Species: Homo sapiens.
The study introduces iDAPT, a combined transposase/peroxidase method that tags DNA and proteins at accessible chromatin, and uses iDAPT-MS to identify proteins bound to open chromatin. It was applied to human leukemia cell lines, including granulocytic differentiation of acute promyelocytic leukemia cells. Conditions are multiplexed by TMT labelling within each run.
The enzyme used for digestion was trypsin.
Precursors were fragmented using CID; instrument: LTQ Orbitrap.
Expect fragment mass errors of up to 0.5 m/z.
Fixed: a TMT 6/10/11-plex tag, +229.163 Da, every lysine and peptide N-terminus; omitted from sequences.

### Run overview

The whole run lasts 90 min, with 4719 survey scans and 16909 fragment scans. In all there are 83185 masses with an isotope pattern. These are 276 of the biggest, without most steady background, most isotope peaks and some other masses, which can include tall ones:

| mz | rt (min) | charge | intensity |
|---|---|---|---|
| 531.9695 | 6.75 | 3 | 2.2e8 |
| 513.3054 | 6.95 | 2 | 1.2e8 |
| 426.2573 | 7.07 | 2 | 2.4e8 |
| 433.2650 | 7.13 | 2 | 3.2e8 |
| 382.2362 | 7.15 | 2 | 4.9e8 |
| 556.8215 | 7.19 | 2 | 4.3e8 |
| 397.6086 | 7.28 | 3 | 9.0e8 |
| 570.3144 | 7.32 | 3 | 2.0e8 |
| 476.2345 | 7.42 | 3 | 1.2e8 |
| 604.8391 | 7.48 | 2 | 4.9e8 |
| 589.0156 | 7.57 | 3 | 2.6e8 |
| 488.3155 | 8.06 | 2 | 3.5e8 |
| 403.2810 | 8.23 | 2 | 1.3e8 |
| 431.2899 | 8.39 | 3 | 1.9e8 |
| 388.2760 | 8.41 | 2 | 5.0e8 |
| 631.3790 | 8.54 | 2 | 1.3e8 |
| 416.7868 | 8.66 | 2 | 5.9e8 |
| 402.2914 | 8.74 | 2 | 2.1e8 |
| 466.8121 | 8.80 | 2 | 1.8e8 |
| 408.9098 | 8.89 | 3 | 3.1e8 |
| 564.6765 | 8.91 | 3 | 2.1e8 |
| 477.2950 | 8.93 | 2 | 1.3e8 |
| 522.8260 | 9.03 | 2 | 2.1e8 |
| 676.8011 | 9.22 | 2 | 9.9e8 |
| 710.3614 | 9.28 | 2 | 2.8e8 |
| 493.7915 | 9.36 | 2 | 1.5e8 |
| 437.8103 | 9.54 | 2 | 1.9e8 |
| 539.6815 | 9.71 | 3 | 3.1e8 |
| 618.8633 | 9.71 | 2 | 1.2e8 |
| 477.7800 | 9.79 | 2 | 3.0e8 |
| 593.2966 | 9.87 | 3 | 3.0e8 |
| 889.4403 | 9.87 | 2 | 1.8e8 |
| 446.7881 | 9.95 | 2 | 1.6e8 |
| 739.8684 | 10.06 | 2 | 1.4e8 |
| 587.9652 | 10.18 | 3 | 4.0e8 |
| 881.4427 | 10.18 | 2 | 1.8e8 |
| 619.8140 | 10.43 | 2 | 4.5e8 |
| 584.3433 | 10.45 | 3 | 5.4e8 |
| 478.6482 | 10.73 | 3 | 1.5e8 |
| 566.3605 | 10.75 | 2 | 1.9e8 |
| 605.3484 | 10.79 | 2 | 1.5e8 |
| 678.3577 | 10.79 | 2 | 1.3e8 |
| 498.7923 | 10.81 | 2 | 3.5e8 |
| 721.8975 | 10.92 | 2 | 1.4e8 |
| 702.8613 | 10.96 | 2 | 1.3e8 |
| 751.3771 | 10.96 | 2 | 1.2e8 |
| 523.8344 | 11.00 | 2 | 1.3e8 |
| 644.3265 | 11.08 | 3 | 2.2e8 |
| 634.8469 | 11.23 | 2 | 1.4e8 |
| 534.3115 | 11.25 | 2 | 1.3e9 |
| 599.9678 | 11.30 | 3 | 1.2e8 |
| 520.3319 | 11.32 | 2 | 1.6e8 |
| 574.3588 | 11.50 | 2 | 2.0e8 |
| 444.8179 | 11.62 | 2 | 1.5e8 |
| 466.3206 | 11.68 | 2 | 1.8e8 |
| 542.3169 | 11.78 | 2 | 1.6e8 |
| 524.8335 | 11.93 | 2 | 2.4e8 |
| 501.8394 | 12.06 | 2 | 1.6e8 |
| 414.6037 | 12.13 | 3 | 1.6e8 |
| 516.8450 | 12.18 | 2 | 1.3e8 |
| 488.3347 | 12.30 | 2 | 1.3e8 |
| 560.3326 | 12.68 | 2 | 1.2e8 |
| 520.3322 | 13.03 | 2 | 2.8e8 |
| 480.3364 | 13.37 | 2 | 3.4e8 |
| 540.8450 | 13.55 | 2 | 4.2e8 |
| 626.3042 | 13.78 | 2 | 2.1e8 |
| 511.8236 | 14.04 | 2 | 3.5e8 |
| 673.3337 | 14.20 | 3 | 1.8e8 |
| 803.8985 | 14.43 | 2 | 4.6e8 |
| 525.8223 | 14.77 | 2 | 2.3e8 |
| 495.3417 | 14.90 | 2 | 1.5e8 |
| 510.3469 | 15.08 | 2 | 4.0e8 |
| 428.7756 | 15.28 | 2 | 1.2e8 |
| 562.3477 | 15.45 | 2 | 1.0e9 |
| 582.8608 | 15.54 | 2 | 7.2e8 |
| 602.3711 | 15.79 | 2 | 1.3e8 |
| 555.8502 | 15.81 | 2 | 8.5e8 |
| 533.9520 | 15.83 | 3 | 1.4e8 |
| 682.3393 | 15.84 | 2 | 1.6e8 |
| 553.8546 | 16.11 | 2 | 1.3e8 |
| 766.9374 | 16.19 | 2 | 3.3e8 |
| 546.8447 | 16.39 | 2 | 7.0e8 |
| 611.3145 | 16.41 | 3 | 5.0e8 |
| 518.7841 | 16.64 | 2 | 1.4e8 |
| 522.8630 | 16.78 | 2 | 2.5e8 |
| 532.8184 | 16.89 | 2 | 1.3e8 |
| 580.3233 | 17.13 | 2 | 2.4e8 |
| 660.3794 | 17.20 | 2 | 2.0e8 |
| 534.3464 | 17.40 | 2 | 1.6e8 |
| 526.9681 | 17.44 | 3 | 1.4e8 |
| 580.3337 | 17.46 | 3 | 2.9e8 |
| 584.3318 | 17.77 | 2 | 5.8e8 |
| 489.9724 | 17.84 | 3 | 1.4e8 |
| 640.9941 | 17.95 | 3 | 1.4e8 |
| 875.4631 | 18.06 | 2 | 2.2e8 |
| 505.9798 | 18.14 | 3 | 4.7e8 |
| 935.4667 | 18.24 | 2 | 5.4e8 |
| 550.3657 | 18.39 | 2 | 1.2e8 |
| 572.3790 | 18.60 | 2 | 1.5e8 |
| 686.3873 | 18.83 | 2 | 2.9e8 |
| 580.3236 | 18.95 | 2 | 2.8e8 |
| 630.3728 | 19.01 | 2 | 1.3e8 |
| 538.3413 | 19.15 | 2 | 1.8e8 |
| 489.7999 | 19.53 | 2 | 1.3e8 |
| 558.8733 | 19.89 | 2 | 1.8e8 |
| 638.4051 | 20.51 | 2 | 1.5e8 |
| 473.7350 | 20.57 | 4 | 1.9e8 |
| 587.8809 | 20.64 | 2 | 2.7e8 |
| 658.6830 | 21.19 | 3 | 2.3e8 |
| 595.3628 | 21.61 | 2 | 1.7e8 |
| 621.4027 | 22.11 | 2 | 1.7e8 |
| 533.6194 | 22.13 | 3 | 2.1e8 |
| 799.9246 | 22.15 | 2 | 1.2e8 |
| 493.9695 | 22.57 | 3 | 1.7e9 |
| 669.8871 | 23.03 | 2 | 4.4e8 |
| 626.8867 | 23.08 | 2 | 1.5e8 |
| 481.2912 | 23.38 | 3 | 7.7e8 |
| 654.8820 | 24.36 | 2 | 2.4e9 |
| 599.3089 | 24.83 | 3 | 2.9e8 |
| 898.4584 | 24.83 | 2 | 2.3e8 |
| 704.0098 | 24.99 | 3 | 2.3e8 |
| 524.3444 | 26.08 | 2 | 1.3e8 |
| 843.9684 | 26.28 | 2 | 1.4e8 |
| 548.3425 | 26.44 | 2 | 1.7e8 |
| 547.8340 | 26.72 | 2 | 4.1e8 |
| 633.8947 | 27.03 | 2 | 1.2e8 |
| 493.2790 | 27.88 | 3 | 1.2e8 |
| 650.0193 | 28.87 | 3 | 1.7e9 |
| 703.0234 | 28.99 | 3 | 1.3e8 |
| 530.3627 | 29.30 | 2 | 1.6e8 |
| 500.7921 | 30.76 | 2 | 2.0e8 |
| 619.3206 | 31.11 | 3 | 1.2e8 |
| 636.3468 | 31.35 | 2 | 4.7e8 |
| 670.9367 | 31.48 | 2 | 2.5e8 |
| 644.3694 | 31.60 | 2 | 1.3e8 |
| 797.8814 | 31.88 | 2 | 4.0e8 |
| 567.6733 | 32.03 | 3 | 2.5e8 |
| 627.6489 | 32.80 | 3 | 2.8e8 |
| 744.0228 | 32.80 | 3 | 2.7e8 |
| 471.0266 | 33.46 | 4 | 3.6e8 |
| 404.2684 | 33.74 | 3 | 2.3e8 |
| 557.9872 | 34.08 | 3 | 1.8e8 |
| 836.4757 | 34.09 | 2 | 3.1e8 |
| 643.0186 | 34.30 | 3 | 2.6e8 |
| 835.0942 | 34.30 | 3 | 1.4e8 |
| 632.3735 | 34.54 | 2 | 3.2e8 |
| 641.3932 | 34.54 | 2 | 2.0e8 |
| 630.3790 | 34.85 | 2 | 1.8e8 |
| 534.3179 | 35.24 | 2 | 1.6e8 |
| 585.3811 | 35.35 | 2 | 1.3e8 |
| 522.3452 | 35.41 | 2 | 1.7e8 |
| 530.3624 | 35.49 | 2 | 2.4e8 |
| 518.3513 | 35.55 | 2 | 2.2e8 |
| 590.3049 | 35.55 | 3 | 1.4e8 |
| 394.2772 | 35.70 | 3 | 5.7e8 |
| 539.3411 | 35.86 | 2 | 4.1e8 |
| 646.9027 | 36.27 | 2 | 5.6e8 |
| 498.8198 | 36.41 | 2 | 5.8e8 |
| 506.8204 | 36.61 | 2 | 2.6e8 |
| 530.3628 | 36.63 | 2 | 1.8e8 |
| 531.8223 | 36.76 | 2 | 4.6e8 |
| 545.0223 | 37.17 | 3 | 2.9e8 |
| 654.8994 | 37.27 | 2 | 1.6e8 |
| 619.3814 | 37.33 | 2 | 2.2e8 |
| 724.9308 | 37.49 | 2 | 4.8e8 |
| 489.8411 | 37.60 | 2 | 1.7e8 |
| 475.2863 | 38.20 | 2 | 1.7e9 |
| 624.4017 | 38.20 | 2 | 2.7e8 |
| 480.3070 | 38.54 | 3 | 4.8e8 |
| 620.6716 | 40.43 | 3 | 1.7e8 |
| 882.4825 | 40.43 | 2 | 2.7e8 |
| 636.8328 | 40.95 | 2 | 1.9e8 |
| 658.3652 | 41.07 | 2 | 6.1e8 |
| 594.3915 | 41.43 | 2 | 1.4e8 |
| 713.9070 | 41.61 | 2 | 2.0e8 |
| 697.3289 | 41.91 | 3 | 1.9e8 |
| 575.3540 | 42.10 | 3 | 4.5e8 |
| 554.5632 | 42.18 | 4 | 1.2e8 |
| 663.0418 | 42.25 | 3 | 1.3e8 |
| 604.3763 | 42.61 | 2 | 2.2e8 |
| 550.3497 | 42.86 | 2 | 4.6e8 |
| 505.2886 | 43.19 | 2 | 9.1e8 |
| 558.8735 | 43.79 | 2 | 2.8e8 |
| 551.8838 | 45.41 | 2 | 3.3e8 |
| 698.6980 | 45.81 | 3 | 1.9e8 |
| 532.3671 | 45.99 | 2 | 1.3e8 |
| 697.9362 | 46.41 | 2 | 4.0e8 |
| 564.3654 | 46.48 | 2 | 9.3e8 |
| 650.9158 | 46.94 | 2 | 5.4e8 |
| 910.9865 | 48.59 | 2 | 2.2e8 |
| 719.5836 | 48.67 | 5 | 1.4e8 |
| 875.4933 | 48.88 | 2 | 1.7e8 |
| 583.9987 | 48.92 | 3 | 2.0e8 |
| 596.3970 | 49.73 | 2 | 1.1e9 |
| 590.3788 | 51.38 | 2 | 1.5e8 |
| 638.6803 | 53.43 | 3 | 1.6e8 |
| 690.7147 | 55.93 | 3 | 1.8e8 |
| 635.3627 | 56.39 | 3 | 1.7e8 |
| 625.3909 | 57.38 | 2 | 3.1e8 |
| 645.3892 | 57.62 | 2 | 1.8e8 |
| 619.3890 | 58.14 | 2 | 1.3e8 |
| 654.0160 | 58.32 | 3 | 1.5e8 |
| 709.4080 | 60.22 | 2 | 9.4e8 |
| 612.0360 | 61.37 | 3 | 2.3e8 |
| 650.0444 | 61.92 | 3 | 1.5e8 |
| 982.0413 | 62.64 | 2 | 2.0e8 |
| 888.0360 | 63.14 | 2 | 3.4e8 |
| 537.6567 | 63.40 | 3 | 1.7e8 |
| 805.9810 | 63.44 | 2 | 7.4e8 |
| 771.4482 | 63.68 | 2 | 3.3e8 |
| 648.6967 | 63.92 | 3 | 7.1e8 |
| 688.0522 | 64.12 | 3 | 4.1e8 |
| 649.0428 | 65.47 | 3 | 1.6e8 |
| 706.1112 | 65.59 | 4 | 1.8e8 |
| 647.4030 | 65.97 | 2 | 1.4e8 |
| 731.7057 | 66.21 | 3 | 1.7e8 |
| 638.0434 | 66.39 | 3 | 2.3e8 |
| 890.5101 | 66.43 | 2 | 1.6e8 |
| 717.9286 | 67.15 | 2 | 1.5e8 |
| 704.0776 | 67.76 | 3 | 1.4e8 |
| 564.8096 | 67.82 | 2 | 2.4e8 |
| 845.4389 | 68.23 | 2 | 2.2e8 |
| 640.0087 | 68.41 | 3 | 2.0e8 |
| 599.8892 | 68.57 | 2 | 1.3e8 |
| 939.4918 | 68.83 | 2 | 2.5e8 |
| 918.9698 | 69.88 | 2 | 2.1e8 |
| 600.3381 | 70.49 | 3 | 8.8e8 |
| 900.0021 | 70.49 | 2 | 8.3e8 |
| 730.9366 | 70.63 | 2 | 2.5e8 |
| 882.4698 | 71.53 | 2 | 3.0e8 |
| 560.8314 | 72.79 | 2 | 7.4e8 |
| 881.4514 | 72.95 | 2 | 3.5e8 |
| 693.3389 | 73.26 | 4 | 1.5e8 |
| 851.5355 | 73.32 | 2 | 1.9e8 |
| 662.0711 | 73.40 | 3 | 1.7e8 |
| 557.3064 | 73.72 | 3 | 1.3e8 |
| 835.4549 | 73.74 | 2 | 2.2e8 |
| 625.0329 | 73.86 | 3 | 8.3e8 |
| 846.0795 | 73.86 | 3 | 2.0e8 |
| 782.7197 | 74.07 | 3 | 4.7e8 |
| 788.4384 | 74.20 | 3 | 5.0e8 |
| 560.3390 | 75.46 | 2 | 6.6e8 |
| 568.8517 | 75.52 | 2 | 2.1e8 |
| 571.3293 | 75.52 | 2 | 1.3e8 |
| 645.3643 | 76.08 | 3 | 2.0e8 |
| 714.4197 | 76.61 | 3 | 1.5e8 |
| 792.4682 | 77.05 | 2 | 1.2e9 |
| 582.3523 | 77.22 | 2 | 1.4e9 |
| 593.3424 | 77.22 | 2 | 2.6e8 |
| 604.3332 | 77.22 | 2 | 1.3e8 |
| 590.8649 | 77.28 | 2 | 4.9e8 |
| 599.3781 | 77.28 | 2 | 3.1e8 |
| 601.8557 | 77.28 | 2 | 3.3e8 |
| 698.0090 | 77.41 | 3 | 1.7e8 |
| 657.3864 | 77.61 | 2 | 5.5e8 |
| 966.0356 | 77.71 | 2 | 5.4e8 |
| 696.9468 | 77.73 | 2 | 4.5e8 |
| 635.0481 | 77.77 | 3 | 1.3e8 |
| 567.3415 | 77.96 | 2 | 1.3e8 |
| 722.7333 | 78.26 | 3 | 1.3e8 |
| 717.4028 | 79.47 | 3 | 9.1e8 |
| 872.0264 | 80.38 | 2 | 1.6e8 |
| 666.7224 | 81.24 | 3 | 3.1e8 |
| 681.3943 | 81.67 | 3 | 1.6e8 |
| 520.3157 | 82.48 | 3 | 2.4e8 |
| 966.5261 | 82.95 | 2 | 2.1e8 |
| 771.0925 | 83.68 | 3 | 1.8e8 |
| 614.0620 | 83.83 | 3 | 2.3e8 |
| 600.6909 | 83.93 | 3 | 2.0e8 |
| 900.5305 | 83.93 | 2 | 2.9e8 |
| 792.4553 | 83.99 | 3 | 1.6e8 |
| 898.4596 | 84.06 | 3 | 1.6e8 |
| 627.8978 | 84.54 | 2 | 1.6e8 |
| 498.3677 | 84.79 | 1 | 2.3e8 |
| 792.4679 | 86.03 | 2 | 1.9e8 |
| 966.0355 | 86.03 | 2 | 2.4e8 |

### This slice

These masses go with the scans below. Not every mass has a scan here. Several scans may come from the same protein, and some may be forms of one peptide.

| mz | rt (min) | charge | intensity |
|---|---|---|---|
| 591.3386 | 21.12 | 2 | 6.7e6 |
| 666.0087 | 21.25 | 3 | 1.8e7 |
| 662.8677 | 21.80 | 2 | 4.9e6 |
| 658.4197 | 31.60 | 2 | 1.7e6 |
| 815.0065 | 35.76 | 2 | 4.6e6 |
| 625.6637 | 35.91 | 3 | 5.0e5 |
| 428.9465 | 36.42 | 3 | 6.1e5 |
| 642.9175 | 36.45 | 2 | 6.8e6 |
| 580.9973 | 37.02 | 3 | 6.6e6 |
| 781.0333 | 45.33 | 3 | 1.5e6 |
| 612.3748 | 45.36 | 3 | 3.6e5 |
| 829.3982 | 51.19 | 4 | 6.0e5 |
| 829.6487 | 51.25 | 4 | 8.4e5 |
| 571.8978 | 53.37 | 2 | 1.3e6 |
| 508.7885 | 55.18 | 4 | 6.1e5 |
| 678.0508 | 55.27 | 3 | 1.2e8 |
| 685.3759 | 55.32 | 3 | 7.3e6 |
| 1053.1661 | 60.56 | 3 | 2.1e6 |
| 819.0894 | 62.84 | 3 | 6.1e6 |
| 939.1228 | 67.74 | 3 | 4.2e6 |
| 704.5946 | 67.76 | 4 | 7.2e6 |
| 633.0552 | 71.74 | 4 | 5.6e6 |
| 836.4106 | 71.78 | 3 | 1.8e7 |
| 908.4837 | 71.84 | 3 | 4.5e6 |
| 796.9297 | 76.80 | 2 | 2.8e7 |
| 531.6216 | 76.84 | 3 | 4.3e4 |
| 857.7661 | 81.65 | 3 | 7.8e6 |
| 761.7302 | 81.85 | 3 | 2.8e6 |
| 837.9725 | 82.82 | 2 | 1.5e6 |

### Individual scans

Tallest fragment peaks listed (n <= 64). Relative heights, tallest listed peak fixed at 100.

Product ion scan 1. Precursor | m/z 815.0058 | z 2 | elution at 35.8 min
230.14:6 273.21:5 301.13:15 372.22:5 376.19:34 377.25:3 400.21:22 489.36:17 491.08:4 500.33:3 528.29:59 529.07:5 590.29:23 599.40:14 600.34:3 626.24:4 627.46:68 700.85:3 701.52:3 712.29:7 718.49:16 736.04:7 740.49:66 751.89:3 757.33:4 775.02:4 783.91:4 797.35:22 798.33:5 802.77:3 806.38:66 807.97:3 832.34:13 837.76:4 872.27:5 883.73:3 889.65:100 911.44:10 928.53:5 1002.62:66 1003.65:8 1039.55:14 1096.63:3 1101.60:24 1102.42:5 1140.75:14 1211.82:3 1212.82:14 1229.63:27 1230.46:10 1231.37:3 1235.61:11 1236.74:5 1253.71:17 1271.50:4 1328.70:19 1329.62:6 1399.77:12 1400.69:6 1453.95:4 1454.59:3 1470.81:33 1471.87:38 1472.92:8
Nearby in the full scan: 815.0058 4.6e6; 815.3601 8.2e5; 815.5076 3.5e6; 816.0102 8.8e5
Peak annotations:
376.19 y1 +K
489.36 y2 +L
590.29 y3 +T
718.49 y4 +Q
832.34 y5 +N
889.65 y6 +G
1002.62 y7 +I
1101.60 y8 +V
1229.63 y9 +Q
1328.70 y10 +V
301.13 b1 +A
400.21 b2 +V
528.29 b3 +Q
627.46 b4 +V
740.49 b5 +I
797.35 b6 +G
911.44 b7 +N
1039.55 b8 +Q
1140.75 b9 +T
1253.71 b10 +L
701.52 y4-17
1211.82 y9-18
1235.61 b10-18
273.21 a1
372.22 a2
500.33 a3
599.40 a4
806.38 prec-18^2
377.25 y1 isotope
798.33 b6 isotope
1003.65 y7 isotope
1102.42 y8 isotope
1230.46 y9 isotope
1329.62 y10 isotope
Candidate peptides:
#1 AVQVIGNQTLK - firm

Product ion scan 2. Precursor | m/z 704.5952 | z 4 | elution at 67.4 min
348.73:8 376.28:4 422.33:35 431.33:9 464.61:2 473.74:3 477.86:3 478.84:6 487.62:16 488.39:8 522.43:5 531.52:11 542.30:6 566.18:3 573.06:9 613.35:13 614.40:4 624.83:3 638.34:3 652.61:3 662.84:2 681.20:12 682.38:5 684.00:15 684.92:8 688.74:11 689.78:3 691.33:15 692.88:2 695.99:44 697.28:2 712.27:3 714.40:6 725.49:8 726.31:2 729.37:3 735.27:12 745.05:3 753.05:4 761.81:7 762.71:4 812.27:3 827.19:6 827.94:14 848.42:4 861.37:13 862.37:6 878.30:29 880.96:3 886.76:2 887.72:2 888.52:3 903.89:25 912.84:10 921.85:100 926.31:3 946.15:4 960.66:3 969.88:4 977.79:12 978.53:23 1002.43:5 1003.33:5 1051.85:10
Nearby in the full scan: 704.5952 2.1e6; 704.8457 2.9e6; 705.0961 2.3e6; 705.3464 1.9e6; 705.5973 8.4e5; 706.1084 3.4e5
Peak annotations:
566.18 y4
681.20 y5 +D
812.27 y6 +M
926.31 y7 +N
684.00 y11^2
761.81 y12^2 +R
878.30 y14^2 +TM
921.85 y15^2 +S
977.79 y16^2 +I
1051.85 y17^2 +M[+15.9949]
735.27 y18^3 +T
542.30 b4
613.35 b5 +A
714.40 b6 +T
861.37 b7 +M[+15.9949]
431.33 b7^2
725.49 b12^2
1002.43 b17^2
614.40 b5 isotope
682.38 y5 isotope
862.37 b7 isotope
Candidate peptides:
#1 AAGLATM[+15.9949]ISTMRPDIDNMDEYVR - firm

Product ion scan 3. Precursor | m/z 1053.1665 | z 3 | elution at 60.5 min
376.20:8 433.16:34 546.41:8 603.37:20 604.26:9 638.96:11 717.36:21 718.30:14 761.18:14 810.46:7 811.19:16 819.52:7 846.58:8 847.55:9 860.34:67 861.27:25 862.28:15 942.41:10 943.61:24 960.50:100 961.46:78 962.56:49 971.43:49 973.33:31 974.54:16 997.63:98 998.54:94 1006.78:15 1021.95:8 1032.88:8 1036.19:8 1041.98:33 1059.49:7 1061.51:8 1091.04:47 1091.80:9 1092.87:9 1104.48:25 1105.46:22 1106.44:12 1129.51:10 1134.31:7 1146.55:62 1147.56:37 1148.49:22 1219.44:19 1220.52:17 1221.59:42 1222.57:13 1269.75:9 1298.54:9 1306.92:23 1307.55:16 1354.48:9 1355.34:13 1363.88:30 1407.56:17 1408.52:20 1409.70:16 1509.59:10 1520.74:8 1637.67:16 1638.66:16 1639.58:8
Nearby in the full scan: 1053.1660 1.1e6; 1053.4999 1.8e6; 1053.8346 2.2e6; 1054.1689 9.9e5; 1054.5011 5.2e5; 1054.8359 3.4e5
Peak annotations:
376.20 y1 +K
433.16 y2 +G
546.41 y3 +L
603.37 y4 +G
717.36 y5 +N
960.50 y7 +NE
1059.49 y8 +V
1146.55 y9 +S
1520.74 y13
860.34 b6
973.33 b7 +L
1104.48 b8 +M
1219.44 b9 +D
638.96 b10^2 +G
1407.56 b11 +M
1637.67 b13 +TE
819.52 b13^2
1006.78 b17^2
1306.92 b23^2
942.41 y7-18
1129.51 y9-17
810.46 b13-18^2
997.63 b17-18^2
761.18 b5 or y13^2
604.26 y4 isotope
861.27 b6 isotope
961.46 y7 isotope
1105.46 b8 isotope
1147.56 y9 isotope
1220.52 b9 isotope
1638.66 b13 isotope
Candidate peptides:
#1 TDEDAVLMDGMTESDTASVNENGLGK - firm

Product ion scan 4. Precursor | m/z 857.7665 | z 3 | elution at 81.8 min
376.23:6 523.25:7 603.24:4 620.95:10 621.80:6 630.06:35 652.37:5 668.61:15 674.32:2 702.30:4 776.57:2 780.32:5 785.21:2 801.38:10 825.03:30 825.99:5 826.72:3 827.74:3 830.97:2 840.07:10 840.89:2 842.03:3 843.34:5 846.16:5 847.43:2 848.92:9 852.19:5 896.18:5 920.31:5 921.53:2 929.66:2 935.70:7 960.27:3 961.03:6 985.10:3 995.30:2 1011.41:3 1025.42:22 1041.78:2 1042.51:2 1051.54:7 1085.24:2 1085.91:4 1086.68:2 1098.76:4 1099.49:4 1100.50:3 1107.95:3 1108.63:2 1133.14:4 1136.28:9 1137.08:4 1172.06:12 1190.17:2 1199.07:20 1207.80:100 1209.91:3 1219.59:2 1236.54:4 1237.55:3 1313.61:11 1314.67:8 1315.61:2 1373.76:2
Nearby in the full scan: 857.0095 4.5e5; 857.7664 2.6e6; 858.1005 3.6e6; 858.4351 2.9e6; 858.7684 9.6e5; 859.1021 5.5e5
Peak annotations:
376.23 y1 +K
523.25 y2 +F
652.37 y3 +E
780.32 y4 +Q
1108.63 y7 +SQI
1236.54 y8 +Q
1373.76 y9 +D[+21.9819]
935.70 y13^2
985.10 y14^2 +V
1136.28 y17^2 +TSN
603.24 b4
702.30 b5 +V
1051.54 b8 +FAM
668.61 b10^2 +FD[+21.9819]
840.07 b13^2 +QSQ
1025.42 b16^2 +IQE
1219.59 y8-17
1237.55 y8 isotope
Candidate peptides:
#1 ATSNVFAMFDQSQIQEFK, carrying a sodium ion in place of a proton (+21.982 Da) at an undetermined site - good

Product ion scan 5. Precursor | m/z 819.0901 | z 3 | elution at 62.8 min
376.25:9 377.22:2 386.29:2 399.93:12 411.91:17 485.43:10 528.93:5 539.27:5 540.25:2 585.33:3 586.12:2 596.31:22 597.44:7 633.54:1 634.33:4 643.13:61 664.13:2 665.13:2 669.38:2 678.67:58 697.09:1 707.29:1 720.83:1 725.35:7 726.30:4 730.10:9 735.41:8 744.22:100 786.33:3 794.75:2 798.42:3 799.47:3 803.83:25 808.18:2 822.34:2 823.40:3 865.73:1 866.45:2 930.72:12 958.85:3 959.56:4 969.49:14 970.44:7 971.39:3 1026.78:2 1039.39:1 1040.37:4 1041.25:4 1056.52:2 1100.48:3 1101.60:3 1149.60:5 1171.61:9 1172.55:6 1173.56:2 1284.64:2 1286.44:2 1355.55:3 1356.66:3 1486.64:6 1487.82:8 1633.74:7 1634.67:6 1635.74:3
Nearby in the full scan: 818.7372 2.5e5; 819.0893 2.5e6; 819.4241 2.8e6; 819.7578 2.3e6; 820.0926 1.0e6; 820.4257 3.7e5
Peak annotations:
376.25 y1 +K
539.27 y2 +Y
725.35 y4 +EG
411.91 y5^2 +P
969.49 y6 +F
485.43 y6^2
1100.48 y7 +M
1171.61 y8 +A
798.42 b5
399.93 b5^2
1056.52 b7 +EE
528.93 b7^2
585.33 b8^2 +L
1284.64 b9 +D
643.13 b9^2
1355.55 b10 +A
678.67 b10^2
1486.64 b11 +M
744.22 b11^2
1633.74 b12 +F
958.85 b15^2 +PEG
1040.37 b16^2 +Y
669.38 b10-18^2
596.31 y3 or b3
930.72 y14^2 or b14^2
377.22 y1 isotope
540.25 y2 isotope
726.30 y4 isotope
970.44 y6 isotope
1101.60 y7 isotope
1172.55 y8 isotope
1356.66 b10 isotope
1634.67 b12 isotope
Candidate peptides:
#1 RPLSDEELDAMFPEGYK - firm

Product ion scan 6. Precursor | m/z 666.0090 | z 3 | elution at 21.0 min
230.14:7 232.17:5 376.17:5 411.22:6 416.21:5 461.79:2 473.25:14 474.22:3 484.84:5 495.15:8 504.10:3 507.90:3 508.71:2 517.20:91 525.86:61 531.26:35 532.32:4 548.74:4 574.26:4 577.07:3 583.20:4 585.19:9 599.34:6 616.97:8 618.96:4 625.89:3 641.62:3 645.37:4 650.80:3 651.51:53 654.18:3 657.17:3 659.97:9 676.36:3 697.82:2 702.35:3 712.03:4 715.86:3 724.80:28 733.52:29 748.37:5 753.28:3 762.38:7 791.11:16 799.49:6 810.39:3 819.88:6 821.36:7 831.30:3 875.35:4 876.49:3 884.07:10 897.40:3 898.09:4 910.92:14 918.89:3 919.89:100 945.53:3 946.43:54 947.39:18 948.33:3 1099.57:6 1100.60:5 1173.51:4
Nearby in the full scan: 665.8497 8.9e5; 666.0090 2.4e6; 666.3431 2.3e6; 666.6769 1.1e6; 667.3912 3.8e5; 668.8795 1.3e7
Peak annotations: none
Candidate peptides: unidentified

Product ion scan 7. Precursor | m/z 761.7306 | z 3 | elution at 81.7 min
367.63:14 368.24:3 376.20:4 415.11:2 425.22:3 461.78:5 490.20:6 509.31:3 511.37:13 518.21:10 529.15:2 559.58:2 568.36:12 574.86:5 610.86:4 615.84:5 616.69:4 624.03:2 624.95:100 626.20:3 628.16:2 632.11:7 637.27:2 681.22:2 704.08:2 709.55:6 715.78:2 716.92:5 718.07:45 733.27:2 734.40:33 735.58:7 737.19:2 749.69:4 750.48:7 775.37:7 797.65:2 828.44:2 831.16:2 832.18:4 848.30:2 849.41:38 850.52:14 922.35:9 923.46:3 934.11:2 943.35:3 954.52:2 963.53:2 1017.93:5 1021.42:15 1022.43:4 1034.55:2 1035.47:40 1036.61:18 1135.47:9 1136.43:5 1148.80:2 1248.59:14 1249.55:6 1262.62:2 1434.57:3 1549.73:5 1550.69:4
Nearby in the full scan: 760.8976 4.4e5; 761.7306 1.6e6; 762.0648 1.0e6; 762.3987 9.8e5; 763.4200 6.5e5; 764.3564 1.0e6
Peak annotations:
376.20 y1 +K
490.20 y2 +N
637.27 y3 +F
734.40 y4 +P
367.63 y4^2
849.41 y5 +D
425.22 y5^2
1035.47 y6 +W
518.21 y6^2
574.86 y7^2 +I
1262.62 y8 +N
922.35 b8
461.78 b8^2
1021.42 b9 +V
511.37 b9^2
1135.47 b10 +N
568.36 b10^2
1248.59 b11 +I
624.95 b11^2
1434.57 b12 +W
718.07 b12^2
1549.73 b13 +D
954.52 b16^2 +PFN
615.84 b11-18^2
735.58 y4 isotope
850.52 y5 isotope
923.46 b8 isotope
1022.43 b9 isotope
1036.61 y6 isotope
1136.43 b10 isotope
1249.55 b11 isotope
1550.69 b13 isotope
Candidate peptides:
#1 ATGGSDGFVNIWDPFNK - firm

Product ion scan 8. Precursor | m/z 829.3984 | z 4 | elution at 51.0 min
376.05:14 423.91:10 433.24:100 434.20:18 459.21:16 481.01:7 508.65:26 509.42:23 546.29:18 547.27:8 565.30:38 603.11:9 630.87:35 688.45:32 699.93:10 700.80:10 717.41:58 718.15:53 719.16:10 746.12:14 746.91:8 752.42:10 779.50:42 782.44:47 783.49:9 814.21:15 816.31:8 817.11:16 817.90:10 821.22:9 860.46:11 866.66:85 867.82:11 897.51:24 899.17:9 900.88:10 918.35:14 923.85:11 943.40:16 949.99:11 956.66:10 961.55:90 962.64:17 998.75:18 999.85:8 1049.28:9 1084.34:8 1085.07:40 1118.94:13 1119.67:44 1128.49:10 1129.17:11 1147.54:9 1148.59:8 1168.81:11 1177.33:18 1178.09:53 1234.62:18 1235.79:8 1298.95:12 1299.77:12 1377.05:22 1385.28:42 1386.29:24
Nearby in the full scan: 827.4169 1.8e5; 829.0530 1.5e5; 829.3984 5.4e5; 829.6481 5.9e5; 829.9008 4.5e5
Peak annotations:
376.05 y1 +K
433.24 y2 +G
546.29 y3 +L
603.11 y4 +G
961.55 y7 +NEN[+0.9840]
481.01 y7^2
1147.54 y9 +SV
423.91 b5^2
508.65 b7^2 +AV
565.30 b8^2 +L
630.87 b9^2 +M
688.45 b10^2 +D
782.44 b12^2 +GM
897.51 b14^2 +TE
998.75 b16^2 +SD
1049.28 b17^2 +T
1128.49 b19^2 +AS
1177.33 b20^2 +V
1234.62 b21^2 +N
1298.95 b22^2 +E
1385.28 b24^2 +N[+0.9840]G
943.40 y7-18
1118.94 b19-18^2
459.21 a2 or b6^2
718.15 y5 or y12^2
434.20 y2 isotope
547.27 y3 isotope
962.64 y7 isotope
1148.59 y9 isotope
Candidate peptides:
#1 RTDEDAVLMDGMTESDTASVNEN[+0.9840]GLGK - speculative
#2 RTDEDAVLMDGMTESDTASVN[+0.9840]ENGLGK - speculative

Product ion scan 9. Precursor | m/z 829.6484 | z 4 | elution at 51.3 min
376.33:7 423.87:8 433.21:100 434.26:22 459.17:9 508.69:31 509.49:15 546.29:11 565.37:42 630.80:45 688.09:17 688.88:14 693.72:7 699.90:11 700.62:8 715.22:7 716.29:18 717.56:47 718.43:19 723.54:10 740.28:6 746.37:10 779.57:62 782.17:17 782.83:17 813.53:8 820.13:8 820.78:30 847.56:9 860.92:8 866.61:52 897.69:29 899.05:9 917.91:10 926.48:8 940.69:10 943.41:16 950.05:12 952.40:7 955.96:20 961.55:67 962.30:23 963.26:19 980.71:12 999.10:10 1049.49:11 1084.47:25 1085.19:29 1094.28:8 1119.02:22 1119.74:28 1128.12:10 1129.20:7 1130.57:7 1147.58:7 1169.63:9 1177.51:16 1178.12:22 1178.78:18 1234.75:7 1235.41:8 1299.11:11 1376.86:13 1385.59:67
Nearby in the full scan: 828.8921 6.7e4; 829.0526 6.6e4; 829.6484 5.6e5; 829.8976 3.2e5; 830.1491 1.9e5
Peak annotations:
376.33 y1 +K
433.21 y2 +G
546.29 y3 +L
847.56 y6 +EN[+0.9840]G
961.55 y7 +N
1147.58 y9 +SV
1235.41 y22^2
423.87 b5^2
508.69 b7^2 +AV
565.37 b8^2 +L
630.80 b9^2 +M
897.69 b14^2
1128.12 b19^2
1177.51 b20^2 +V
1234.75 b21^2 +N
1299.11 b22^2 +E
1385.59 b24^2 +N[+0.9840]G
943.41 y7-18
1130.57 y9-17
1119.02 b19-18^2
459.17 b6^2 or a2
1084.47 b18^2 or y19-18^2
434.26 y2 isotope
Candidate peptides:
#1 RTDEDAVLMDGMTESDTASVNEN[+0.9840]GLGK at M+1 - good

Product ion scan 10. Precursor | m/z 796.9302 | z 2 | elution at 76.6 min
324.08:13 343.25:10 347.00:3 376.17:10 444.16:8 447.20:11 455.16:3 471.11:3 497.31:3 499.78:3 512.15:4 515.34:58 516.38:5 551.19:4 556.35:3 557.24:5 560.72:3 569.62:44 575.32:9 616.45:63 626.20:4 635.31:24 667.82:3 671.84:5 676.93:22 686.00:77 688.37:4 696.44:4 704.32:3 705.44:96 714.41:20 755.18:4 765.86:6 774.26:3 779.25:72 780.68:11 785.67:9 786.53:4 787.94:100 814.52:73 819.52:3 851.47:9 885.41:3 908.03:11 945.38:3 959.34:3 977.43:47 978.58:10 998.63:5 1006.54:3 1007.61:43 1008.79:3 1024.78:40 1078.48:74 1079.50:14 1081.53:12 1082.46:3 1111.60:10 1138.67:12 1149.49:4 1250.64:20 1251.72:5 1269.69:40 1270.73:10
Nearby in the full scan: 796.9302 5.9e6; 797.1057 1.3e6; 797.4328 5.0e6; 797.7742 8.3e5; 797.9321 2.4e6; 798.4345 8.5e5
Peak annotations:
324.08 y3 +TGF
455.16 y4 +M
512.15 y5 +G
779.25 y8 +PLG
977.43 y10 +PT
1078.48 y11 +T
1149.49 y12 +A
1250.64 y13 +T
343.25 b1 +L
444.16 b2 +T
515.34 b3 +A
616.45 b4 +T
814.52 b6 +PT
1081.53 b9 +PLG
1138.67 b10 +G
1269.69 b11 +M
551.19 y6-18
497.31 b3-18
696.44 b5-17
1006.54 b8-18
787.94 prec-18^2
516.38 b3 isotope
978.58 y10 isotope
1079.50 y11 isotope
1082.46 b9 isotope
1270.73 b11 isotope
Candidate peptides:
#1 LTATPTPLGGMTGF - firm

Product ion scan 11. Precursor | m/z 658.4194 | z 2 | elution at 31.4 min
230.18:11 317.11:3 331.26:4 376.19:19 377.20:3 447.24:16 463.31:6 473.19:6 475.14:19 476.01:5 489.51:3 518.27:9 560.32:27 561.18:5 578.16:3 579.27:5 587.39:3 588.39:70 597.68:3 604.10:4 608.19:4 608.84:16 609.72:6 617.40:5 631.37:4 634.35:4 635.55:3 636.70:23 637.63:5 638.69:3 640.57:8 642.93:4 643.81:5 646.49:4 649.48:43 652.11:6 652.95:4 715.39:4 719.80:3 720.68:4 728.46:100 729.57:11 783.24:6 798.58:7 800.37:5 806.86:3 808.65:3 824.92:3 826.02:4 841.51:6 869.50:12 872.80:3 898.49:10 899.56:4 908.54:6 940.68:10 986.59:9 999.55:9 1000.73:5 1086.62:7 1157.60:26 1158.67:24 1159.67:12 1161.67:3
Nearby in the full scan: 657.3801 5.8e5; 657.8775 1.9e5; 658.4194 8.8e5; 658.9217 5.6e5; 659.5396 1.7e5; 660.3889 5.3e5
Peak annotations:
376.19 y1 +K
518.27 y3 +AA
631.37 y4 +L
728.46 y5 +P
898.49 y7 +GL
999.55 y8 +T
317.11 b1 +S
475.14 b3 +TG
588.39 b4 +L
798.58 b6 +PL
869.50 b7 +A
940.68 b8 +A
560.32 a4
447.24 y2 or a3
649.48 prec-18^2
377.20 y1 isotope
476.01 b3 isotope
729.57 y5 isotope
899.56 y7 isotope
1000.73 y8 isotope
Candidate peptides:
#1 STGLPLAAK - firm

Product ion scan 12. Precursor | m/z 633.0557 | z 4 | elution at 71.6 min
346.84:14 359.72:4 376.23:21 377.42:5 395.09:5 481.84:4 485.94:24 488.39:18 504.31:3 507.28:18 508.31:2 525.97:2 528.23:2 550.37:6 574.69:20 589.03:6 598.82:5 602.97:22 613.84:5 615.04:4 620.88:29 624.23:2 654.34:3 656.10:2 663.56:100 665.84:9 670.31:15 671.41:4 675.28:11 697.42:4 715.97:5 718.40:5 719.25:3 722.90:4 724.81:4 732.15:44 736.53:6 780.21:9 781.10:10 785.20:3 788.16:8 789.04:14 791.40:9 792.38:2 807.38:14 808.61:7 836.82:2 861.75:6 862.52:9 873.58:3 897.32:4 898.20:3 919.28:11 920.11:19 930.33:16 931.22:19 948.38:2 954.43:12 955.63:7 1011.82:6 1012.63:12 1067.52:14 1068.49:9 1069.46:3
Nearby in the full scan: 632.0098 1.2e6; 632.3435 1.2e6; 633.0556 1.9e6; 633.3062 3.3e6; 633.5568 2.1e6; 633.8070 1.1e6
Peak annotations:
376.23 y1 +K
507.28 y2 +M
670.31 y3 +Y
485.94 y5^2 +YD[+21.9819]
663.56 y8^2 +PEE
732.15 y9^2 +H
897.32 y12^2 +AFL
954.43 b6
1067.52 b7 +L
602.97 b8^2 +H
715.97 b10^2 +PE
930.33 b13^2 +EYD[+21.9819]
488.39 y9^3 or b2
807.38 y4 or b5
377.42 y1 isotope
508.31 y2 isotope
671.41 y3 isotope
955.63 b6 isotope
1068.49 b7 isotope
Candidate peptides:
#1 EEFTAFLHPEEYDYMK plus a sodium ion in place of a proton (+21.982 Da), site not determined - good

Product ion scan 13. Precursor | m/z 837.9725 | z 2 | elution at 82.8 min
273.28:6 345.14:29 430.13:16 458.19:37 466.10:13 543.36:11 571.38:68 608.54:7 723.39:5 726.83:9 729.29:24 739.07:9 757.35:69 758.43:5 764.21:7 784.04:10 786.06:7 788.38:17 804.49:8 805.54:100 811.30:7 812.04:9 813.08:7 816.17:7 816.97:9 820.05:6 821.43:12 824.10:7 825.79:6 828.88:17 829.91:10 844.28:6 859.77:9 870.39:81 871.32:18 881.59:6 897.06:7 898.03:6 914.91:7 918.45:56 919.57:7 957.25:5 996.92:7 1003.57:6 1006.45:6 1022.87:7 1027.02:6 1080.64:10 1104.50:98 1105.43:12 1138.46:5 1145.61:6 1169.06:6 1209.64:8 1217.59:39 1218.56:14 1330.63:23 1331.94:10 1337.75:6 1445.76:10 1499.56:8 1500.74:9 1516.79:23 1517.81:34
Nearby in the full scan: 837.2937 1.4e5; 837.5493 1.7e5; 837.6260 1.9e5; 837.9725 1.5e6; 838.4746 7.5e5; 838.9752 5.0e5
Peak annotations:
466.10 y3 +QYR
805.54 y6 +PIE
918.45 y7 +L
1104.50 y8 +W
1217.59 y9 +L
1330.63 y10 +L
345.14 b1 +D
458.19 b2 +L
571.38 b3 +L
757.35 b4 +W
870.39 b5 +L
1080.64 b7 +PI
1209.64 b8 +E
1337.75 b9 +Q
1500.74 b10 +Y
788.38 y6-17
430.13 a2
543.36 a3
729.29 a4
828.88 prec-18^2
758.43 b4 isotope
871.32 b5 isotope
919.57 y7 isotope
1105.43 y8 isotope
1218.56 y9 isotope
Candidate peptides:
#1 DLLWLPIEQYR - firm

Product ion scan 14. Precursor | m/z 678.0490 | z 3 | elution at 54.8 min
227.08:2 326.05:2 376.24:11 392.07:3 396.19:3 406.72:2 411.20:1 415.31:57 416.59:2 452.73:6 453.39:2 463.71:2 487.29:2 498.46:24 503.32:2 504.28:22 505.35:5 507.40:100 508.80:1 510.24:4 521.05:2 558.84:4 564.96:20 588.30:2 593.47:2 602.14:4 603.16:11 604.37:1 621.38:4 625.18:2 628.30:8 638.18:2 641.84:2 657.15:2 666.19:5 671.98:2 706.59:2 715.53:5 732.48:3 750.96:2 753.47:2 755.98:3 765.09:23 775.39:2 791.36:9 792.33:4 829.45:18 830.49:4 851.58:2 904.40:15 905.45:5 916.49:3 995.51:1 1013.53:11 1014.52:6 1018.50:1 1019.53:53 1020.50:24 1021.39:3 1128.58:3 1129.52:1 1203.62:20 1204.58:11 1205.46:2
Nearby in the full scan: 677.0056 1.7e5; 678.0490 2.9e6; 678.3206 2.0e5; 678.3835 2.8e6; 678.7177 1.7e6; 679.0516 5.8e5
Peak annotations:
376.24 y1 +K
504.28 y2 +Q
603.16 y3 +V
732.48 y4 +E
829.45 y5 +P
415.31 y5^2
916.49 y6 +S
1013.53 y7 +P
507.40 y7^2
1128.58 y8 +D
564.96 y8^2
621.38 y9^2 +L
628.30 b4
791.36 b5 +Y
904.40 b6 +L
452.73 b6^2
1019.53 b7 +D
510.24 b7^2
558.84 b8^2 +P
1203.62 b9 +S
765.09 b12^2 +PEV
498.46 y7-18^2
593.47 b9-18^2
755.98 b12-18^2
671.98 prec-18^3
505.35 y2 isotope
792.33 b5 isotope
830.49 y5 isotope
905.45 b6 isotope
1014.52 y7 isotope
1020.50 b7 isotope
1129.52 y8 isotope
1204.58 b9 isotope
Candidate peptides:
#1 VAVEYLDPSPEVQK - firm

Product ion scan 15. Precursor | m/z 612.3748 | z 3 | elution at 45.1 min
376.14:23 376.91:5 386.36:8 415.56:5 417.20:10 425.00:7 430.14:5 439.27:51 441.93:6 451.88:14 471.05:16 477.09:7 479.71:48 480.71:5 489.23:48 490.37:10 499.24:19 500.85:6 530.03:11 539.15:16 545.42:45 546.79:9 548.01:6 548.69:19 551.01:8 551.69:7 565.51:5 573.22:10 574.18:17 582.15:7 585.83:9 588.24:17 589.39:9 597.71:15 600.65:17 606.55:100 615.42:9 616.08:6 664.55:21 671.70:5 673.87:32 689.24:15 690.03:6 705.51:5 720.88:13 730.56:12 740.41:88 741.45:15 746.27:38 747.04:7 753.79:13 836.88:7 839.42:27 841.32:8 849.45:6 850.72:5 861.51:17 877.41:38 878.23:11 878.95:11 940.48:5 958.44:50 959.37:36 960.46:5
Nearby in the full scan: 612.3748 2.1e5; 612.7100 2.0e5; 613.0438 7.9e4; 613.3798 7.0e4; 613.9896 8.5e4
Peak annotations:
376.14 y1 +K
489.23 y2 +L
588.24 y3 +V
689.24 y4 +T
746.27 y5 +G
861.51 y6 +D
958.44 y7 +P
479.71 y7^2
548.69 y8^2 +H
753.79 y12^2
499.24 b3 +VGI
740.41 b5 +LQ
877.41 b6 +H
439.27 b6^2
545.42 b8^2 +PD
574.18 b9^2 +G
673.87 b11^2 +TV
730.56 b12^2 +L
940.48 y7-18
615.42 b10-18^2
606.55 prec-18^3
490.37 y2 isotope
589.39 y3 isotope
741.45 b5 isotope
878.23 b6 isotope
959.37 y7 isotope
Candidate peptides:
#1 VGILQHPDGTVLK - firm

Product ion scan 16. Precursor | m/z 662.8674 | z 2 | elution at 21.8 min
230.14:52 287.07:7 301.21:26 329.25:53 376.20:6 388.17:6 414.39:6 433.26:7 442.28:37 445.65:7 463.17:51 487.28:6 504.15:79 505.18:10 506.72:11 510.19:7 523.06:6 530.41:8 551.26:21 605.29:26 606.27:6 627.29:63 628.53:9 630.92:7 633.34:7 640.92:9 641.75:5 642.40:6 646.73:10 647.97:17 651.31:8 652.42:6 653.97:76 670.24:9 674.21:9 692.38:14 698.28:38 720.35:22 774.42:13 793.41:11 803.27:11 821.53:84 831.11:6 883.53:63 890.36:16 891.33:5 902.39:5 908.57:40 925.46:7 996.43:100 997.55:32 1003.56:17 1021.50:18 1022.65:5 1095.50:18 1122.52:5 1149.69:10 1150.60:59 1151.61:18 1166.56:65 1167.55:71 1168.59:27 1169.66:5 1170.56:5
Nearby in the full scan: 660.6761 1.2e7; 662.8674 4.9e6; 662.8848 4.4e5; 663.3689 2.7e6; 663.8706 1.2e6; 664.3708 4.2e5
Peak annotations:
504.15 y4
633.34 y5 +E
720.35 y6 +S
883.53 y7 +Y
996.43 y8 +I
329.25 b1 +V
442.28 b2 +I
605.29 b3 +Y
692.38 b4 +S
821.53 b5 +E
908.57 b6 +S
1021.50 b7 +L
1150.60 b8 +E
287.07 y2-17
487.28 y4-17
433.26 y7-18^2
890.36 b6-18
1003.56 b7-18
301.21 a1
414.39 a2
793.41 a5
1122.52 a8
653.97 prec-18^2
505.18 y4 isotope
606.27 b3 isotope
891.33 b6-18 isotope
997.55 y8 isotope
1022.65 b7 isotope
1151.61 b8 isotope
Candidate peptides:
#1 VIYSESLER - firm

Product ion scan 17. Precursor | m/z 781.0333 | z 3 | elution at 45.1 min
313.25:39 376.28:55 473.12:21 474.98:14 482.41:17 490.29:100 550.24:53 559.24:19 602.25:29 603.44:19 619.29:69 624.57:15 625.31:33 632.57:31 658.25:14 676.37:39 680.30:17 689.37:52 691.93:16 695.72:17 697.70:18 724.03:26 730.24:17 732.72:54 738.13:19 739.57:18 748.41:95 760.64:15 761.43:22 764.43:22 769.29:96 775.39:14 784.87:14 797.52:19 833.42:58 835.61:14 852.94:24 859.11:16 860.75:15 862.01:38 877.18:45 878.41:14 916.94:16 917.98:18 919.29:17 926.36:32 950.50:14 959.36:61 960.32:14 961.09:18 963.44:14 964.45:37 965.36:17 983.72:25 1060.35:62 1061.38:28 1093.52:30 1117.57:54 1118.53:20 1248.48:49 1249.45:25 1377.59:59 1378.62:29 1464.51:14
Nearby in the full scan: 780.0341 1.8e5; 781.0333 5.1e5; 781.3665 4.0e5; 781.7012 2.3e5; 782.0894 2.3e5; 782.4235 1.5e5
Peak annotations:
376.28 y1 +K
490.29 y2 +N
619.29 y3 +E
748.41 y4 +E
964.45 y6 +SE
1093.52 y7 +E
691.93 y10^2 +TGM
784.87 y11^2 +W
658.25 b4
959.36 b6 +DW
1060.35 b7 +T
1117.57 b8 +G
559.24 b8^2
1248.48 b9 +M
1377.59 b10 +E
689.37 b10^2
1464.51 b11 +S
732.72 b11^2
797.52 b12^2 +E
862.01 b13^2 +E
926.36 b14^2 +E
983.72 b15^2 +N
602.25 y3-17
550.24 b8-18^2
680.30 b10-18^2
724.03 b11-18^2
852.94 b13-18^2
775.39 prec-18^3
960.32 b6 isotope
965.36 y6 isotope
1061.38 b7 isotope
1118.53 b8 isotope
1249.45 b9 isotope
1378.62 b10 isotope
Candidate peptides:
#1 LAEDDWTGMESEEENK - firm

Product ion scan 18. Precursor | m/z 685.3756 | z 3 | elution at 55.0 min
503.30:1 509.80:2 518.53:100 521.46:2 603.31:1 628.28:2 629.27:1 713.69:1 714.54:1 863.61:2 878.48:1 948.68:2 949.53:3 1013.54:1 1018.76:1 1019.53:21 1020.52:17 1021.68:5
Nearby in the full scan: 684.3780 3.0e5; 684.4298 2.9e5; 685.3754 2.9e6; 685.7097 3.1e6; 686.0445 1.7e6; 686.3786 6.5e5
Peak annotations:
518.53 y7^2
628.28 b4
1019.53 b7 +YLD
1020.52 b7 isotope
Candidate peptides:
#1 VAVEYLDPSPEVQK plus a sodium ion in place of a proton (+21.982 Da), site not determined - tentative

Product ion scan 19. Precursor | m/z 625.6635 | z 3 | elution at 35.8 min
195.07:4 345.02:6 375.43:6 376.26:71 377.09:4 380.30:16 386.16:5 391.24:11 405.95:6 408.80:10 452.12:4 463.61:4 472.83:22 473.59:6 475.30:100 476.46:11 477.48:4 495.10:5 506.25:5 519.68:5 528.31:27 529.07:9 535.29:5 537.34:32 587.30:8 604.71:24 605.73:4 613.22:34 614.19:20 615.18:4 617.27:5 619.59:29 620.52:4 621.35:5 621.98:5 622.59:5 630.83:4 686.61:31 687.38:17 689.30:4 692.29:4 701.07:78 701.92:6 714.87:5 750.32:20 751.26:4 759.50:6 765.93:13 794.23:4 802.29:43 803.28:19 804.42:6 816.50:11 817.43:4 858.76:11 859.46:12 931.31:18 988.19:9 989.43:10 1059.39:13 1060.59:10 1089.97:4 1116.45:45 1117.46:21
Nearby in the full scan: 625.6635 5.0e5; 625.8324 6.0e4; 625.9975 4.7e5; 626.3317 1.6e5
Peak annotations:
376.26 y1 +K
475.30 y2 +V
759.50 y4 +HF
380.30 y4^2
816.50 y5 +G
408.80 y5^2
472.83 y7^2 +GA
537.34 y8^2 +E
765.93 y12^2
345.02 b1 +D
802.29 b5
931.31 b6 +E
988.19 b7 +G
1059.39 b8 +A
1116.45 b9 +G
701.07 b11^2 +HF
750.32 b12^2 +V
528.31 y8-18^2
619.59 prec-18^3
377.09 y1 isotope
476.46 y2 isotope
803.28 b5 isotope
817.43 y5 isotope
1060.59 b8 isotope
1117.46 b9 isotope
Candidate peptides:
#1 DWVGDEGAGHFVK - firm

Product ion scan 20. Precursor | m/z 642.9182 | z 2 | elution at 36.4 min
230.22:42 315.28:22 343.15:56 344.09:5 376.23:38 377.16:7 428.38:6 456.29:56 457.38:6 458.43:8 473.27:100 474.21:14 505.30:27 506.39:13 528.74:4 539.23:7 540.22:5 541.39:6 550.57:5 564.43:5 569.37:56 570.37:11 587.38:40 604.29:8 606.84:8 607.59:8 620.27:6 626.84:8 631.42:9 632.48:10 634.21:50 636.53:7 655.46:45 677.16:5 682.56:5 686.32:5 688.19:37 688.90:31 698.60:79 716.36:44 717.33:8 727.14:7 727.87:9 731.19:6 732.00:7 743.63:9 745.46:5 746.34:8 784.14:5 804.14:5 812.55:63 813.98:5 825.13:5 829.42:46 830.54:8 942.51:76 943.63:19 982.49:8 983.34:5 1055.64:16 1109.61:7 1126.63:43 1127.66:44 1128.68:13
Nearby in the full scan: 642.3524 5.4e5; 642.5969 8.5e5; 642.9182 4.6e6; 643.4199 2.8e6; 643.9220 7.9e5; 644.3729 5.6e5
Peak annotations:
376.23 y1 +K
473.27 y2 +P
587.38 y3 +N
716.36 y4 +E
829.42 y5 +L
942.51 y6 +L
343.15 b1 +L
456.29 b2 +L
569.37 b3 +L
812.55 b5 +EN
315.28 a1
428.38 a2
541.39 a3
634.21 prec-18^2
377.16 y1 isotope
457.38 b2 isotope
474.21 y2 isotope
570.37 b3 isotope
717.33 y4 isotope
830.54 y5 isotope
943.63 y6 isotope
Candidate peptides:
#1 LLLENPK - good

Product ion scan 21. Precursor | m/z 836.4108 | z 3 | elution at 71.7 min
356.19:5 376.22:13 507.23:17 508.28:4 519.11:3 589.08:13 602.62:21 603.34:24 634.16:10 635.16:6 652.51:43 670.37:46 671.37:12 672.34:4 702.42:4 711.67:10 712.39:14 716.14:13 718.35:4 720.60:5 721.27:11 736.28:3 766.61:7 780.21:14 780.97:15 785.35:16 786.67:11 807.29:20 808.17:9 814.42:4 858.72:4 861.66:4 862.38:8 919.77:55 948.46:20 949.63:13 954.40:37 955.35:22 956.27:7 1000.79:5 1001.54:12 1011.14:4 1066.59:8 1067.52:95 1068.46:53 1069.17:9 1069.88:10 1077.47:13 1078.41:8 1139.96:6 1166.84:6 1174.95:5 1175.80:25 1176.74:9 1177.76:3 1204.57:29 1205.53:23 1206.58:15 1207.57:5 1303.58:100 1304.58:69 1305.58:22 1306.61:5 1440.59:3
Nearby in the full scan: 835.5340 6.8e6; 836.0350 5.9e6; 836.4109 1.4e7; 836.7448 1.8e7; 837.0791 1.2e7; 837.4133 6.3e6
Against scan 12, the neutral mass is about 21.98 Da lighter. The peaks in common include scan 12's b6, b7, b8^2, b10^2, y1, y2 and y3. Moved by the same mass, divided by the ion's charge: scan 12's b13^2 to 919.77, y8^2 to 652.51, y9^2 to 721.27.
Peak annotations:
376.22 y1 +K
507.23 y2 +M
670.37 y3 +Y
785.35 y4 +D
948.46 y5 +Y
1077.47 y6 +E
1303.58 y8 +PE
652.51 y8^2
1440.59 y9 +H
721.27 y9^2
736.28 b4
807.29 b5 +A
954.40 b6 +F
1067.52 b7 +L
1204.57 b8 +H
602.62 b8^2
716.14 b10^2 +PE
780.21 b11^2 +E
862.38 b12^2 +Y
919.77 b13^2 +D
1000.79 b14^2 +Y
1066.59 b15^2 +M
718.35 b4-18
508.28 y2 isotope
671.37 y3 isotope
808.17 b5 isotope
949.63 y5 isotope
955.35 b6 isotope
1068.46 b7 isotope
1078.41 y6 isotope
1205.53 b8 isotope
1304.58 y8 isotope
Candidate peptides:
#1 EEFTAFLHPEEYDYMK - firm

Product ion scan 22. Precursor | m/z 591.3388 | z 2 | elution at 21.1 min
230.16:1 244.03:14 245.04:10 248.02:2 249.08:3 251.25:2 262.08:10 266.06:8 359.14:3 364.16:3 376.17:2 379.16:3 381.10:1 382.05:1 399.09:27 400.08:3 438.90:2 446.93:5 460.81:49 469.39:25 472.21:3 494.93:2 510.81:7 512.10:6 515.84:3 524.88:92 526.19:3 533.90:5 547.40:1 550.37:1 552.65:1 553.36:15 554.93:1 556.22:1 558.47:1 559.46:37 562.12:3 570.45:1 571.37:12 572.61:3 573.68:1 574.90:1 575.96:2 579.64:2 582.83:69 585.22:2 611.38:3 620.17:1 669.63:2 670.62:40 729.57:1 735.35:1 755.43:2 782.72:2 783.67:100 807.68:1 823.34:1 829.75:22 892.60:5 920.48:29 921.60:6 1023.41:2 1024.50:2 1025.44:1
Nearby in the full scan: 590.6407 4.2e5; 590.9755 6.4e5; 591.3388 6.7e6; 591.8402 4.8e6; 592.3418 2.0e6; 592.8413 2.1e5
Peak annotations:
262.08 y2 +QD
399.09 y3 +H
512.10 y4 +I
611.38 y5 +V
359.14 b1 +E
472.21 b2 +I
571.37 b3 +V
670.62 b4 +V
783.67 b5 +I
920.48 b6 +H
460.81 b6^2
524.88 b7^2 +Q
244.03 y2-18
553.36 b3-18
892.60 a6
400.08 y3 isotope
921.60 b6 isotope
Candidate peptides:
#1 EIVVIHQD - firm

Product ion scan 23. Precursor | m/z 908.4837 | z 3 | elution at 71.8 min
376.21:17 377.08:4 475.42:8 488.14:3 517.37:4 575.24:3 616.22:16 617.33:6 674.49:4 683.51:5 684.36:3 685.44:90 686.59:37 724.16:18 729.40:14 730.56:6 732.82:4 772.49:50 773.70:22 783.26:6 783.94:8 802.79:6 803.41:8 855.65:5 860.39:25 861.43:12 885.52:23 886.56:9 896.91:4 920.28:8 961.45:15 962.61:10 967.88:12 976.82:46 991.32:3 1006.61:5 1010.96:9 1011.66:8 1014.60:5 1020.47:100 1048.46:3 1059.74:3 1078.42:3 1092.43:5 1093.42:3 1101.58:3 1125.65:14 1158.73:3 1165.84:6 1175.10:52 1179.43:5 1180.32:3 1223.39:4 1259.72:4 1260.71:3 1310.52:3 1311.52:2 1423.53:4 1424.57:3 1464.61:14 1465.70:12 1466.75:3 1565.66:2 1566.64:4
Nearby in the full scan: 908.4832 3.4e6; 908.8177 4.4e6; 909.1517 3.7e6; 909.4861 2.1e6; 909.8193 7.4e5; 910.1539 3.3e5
Peak annotations:
376.21 y1 +K
475.42 y2 +V
685.44 y4 +PL
772.49 y5 +S
885.52 y6 +L
1014.60 y7 +E
1101.58 y8 +S
1158.73 y9 +G
1259.72 y10 +T
517.37 b3 +TDA
616.22 b4 +V
729.40 b5 +L
860.39 b6 +M
961.45 b7 +T
1048.46 b8 +S
683.51 b11^2 +DDS
1464.61 b12 +V
732.82 b12^2
1565.66 b13 +T
783.26 b13^2
976.82 b17^2
1020.47 b18^2 +S
802.79 b14-18^2
1010.96 b18-18^2
967.88 b17-18^2 or b17-17^2
377.08 y1 isotope
617.33 b4 isotope
686.59 y4 isotope
730.56 b5 isotope
861.43 b6 isotope
886.56 y6 isotope
962.61 b7 isotope
1260.71 y10 isotope
1465.70 b12 isotope
Candidate peptides:
#1 TDAVLMTSDDSVTGSELSPLVK - firm

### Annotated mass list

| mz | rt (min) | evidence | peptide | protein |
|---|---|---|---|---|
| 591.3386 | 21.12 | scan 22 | EIVVIHQD | IARS1 |
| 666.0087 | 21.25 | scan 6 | unknown | - |
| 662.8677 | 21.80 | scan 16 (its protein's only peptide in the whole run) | VIYSESLER | ICAM4 (rests on one peptide) |
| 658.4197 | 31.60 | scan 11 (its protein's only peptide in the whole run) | STGLPLAAK | MYLK3 (rests on one peptide) |
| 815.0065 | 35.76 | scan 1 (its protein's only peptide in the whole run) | AVQVIGNQTLK | TUT4 (rests on one peptide) |
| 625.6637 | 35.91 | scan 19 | DWVGDEGAGHFVK | PGD |
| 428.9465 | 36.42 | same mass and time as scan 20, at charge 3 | LLLENPK | IARS1 (or a close relative) |
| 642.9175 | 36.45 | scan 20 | LLLENPK | IARS1 (or a close relative) |
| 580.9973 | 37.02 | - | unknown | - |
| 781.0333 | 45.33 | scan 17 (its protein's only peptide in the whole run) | LAEDDWTGMESEEENK | SNUPN (rests on one peptide) |
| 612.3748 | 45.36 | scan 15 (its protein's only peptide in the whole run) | VGILQHPDGTVLK | IPMK (rests on one peptide) |
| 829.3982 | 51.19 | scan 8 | RTDEDAVLMDGMTESDTASVNEN[+0.9840]GLGK (only a guess) | a variant or close relative of FXR1, if the peptide is right |
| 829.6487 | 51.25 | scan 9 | RTDEDAVLMDGMTESDTASVNEN[+0.9840]GLGK at M+1 | a variant or close relative of FXR1 |
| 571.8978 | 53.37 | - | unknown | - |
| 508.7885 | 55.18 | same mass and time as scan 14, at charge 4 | VAVEYLDPSPEVQK | BUB3 |
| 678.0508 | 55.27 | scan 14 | VAVEYLDPSPEVQK | BUB3 |
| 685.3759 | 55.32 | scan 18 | VAVEYLDPSPEVQK with a sodium ion in place of a proton (+21.982 Da); the site is not settled (only a guess) | BUB3, if the peptide is right |
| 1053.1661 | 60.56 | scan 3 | TDEDAVLMDGMTESDTASVNENGLGK | a variant or close relative of FXR1 |
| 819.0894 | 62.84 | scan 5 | RPLSDEELDAMFPEGYK | SF3B1 |
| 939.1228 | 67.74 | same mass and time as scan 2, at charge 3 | AAGLATM[+15.9949]ISTMRPDIDNMDEYVR | SF3B1 |
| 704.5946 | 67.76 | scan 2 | AAGLATM[+15.9949]ISTMRPDIDNMDEYVR | SF3B1 |
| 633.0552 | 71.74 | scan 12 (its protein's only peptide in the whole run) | EEFTAFLHPEEYDYMK plus a sodium ion in place of a proton (+21.982 Da), site not determined | CALU (rests on one peptide) |
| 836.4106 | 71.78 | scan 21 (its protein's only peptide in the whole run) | EEFTAFLHPEEYDYMK | CALU (rests on one peptide) |
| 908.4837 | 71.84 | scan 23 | TDAVLMTSDDSVTGSELSPLVK | SETD2 |
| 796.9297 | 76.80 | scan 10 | LTATPTPLGGMTGF | SF3B1 |
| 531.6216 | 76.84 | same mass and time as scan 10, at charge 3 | LTATPTPLGGMTGF | SF3B1 |
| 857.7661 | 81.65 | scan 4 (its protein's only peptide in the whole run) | ATSNVFAMFDQSQIQEFK + a sodium ion in place of a proton (+21.982 Da) (site open) | MYL12A (or a close relative) (rests on one peptide) |
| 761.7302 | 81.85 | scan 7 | ATGGSDGFVNIWDPFNK | BUB3 |
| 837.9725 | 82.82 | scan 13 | DLLWLPIEQYR | ATG2A |

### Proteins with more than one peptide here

- Scans 2, 5 and 10: 3 peptides of Splicing factor 3B subunit 1 (SF3B1, O75533). These scans cover residues 397-413, 431-444 and 603-625 of its 1304 residues.
- Scans 3 and 9: 2 peptides of RNA-binding protein FXR1 (FXR1, P51114) or of its close relatives. Scan 8 may belong here too.
- Scans 7 and 14: 2 peptides of Mitotic checkpoint protein BUB3 (BUB3, O43684). These scans cover residues 203-216 and 250-266 of its 328 residues. Scan 18 may belong here too.
- Scans 20 and 22: 2 peptides of Isoleucine--tRNA ligase, cytoplasmic (IARS1, P41252). These scans cover residues 849-856 and 1098-1104 of its 1262 residues. 1 of the peptides could also come from a close relative.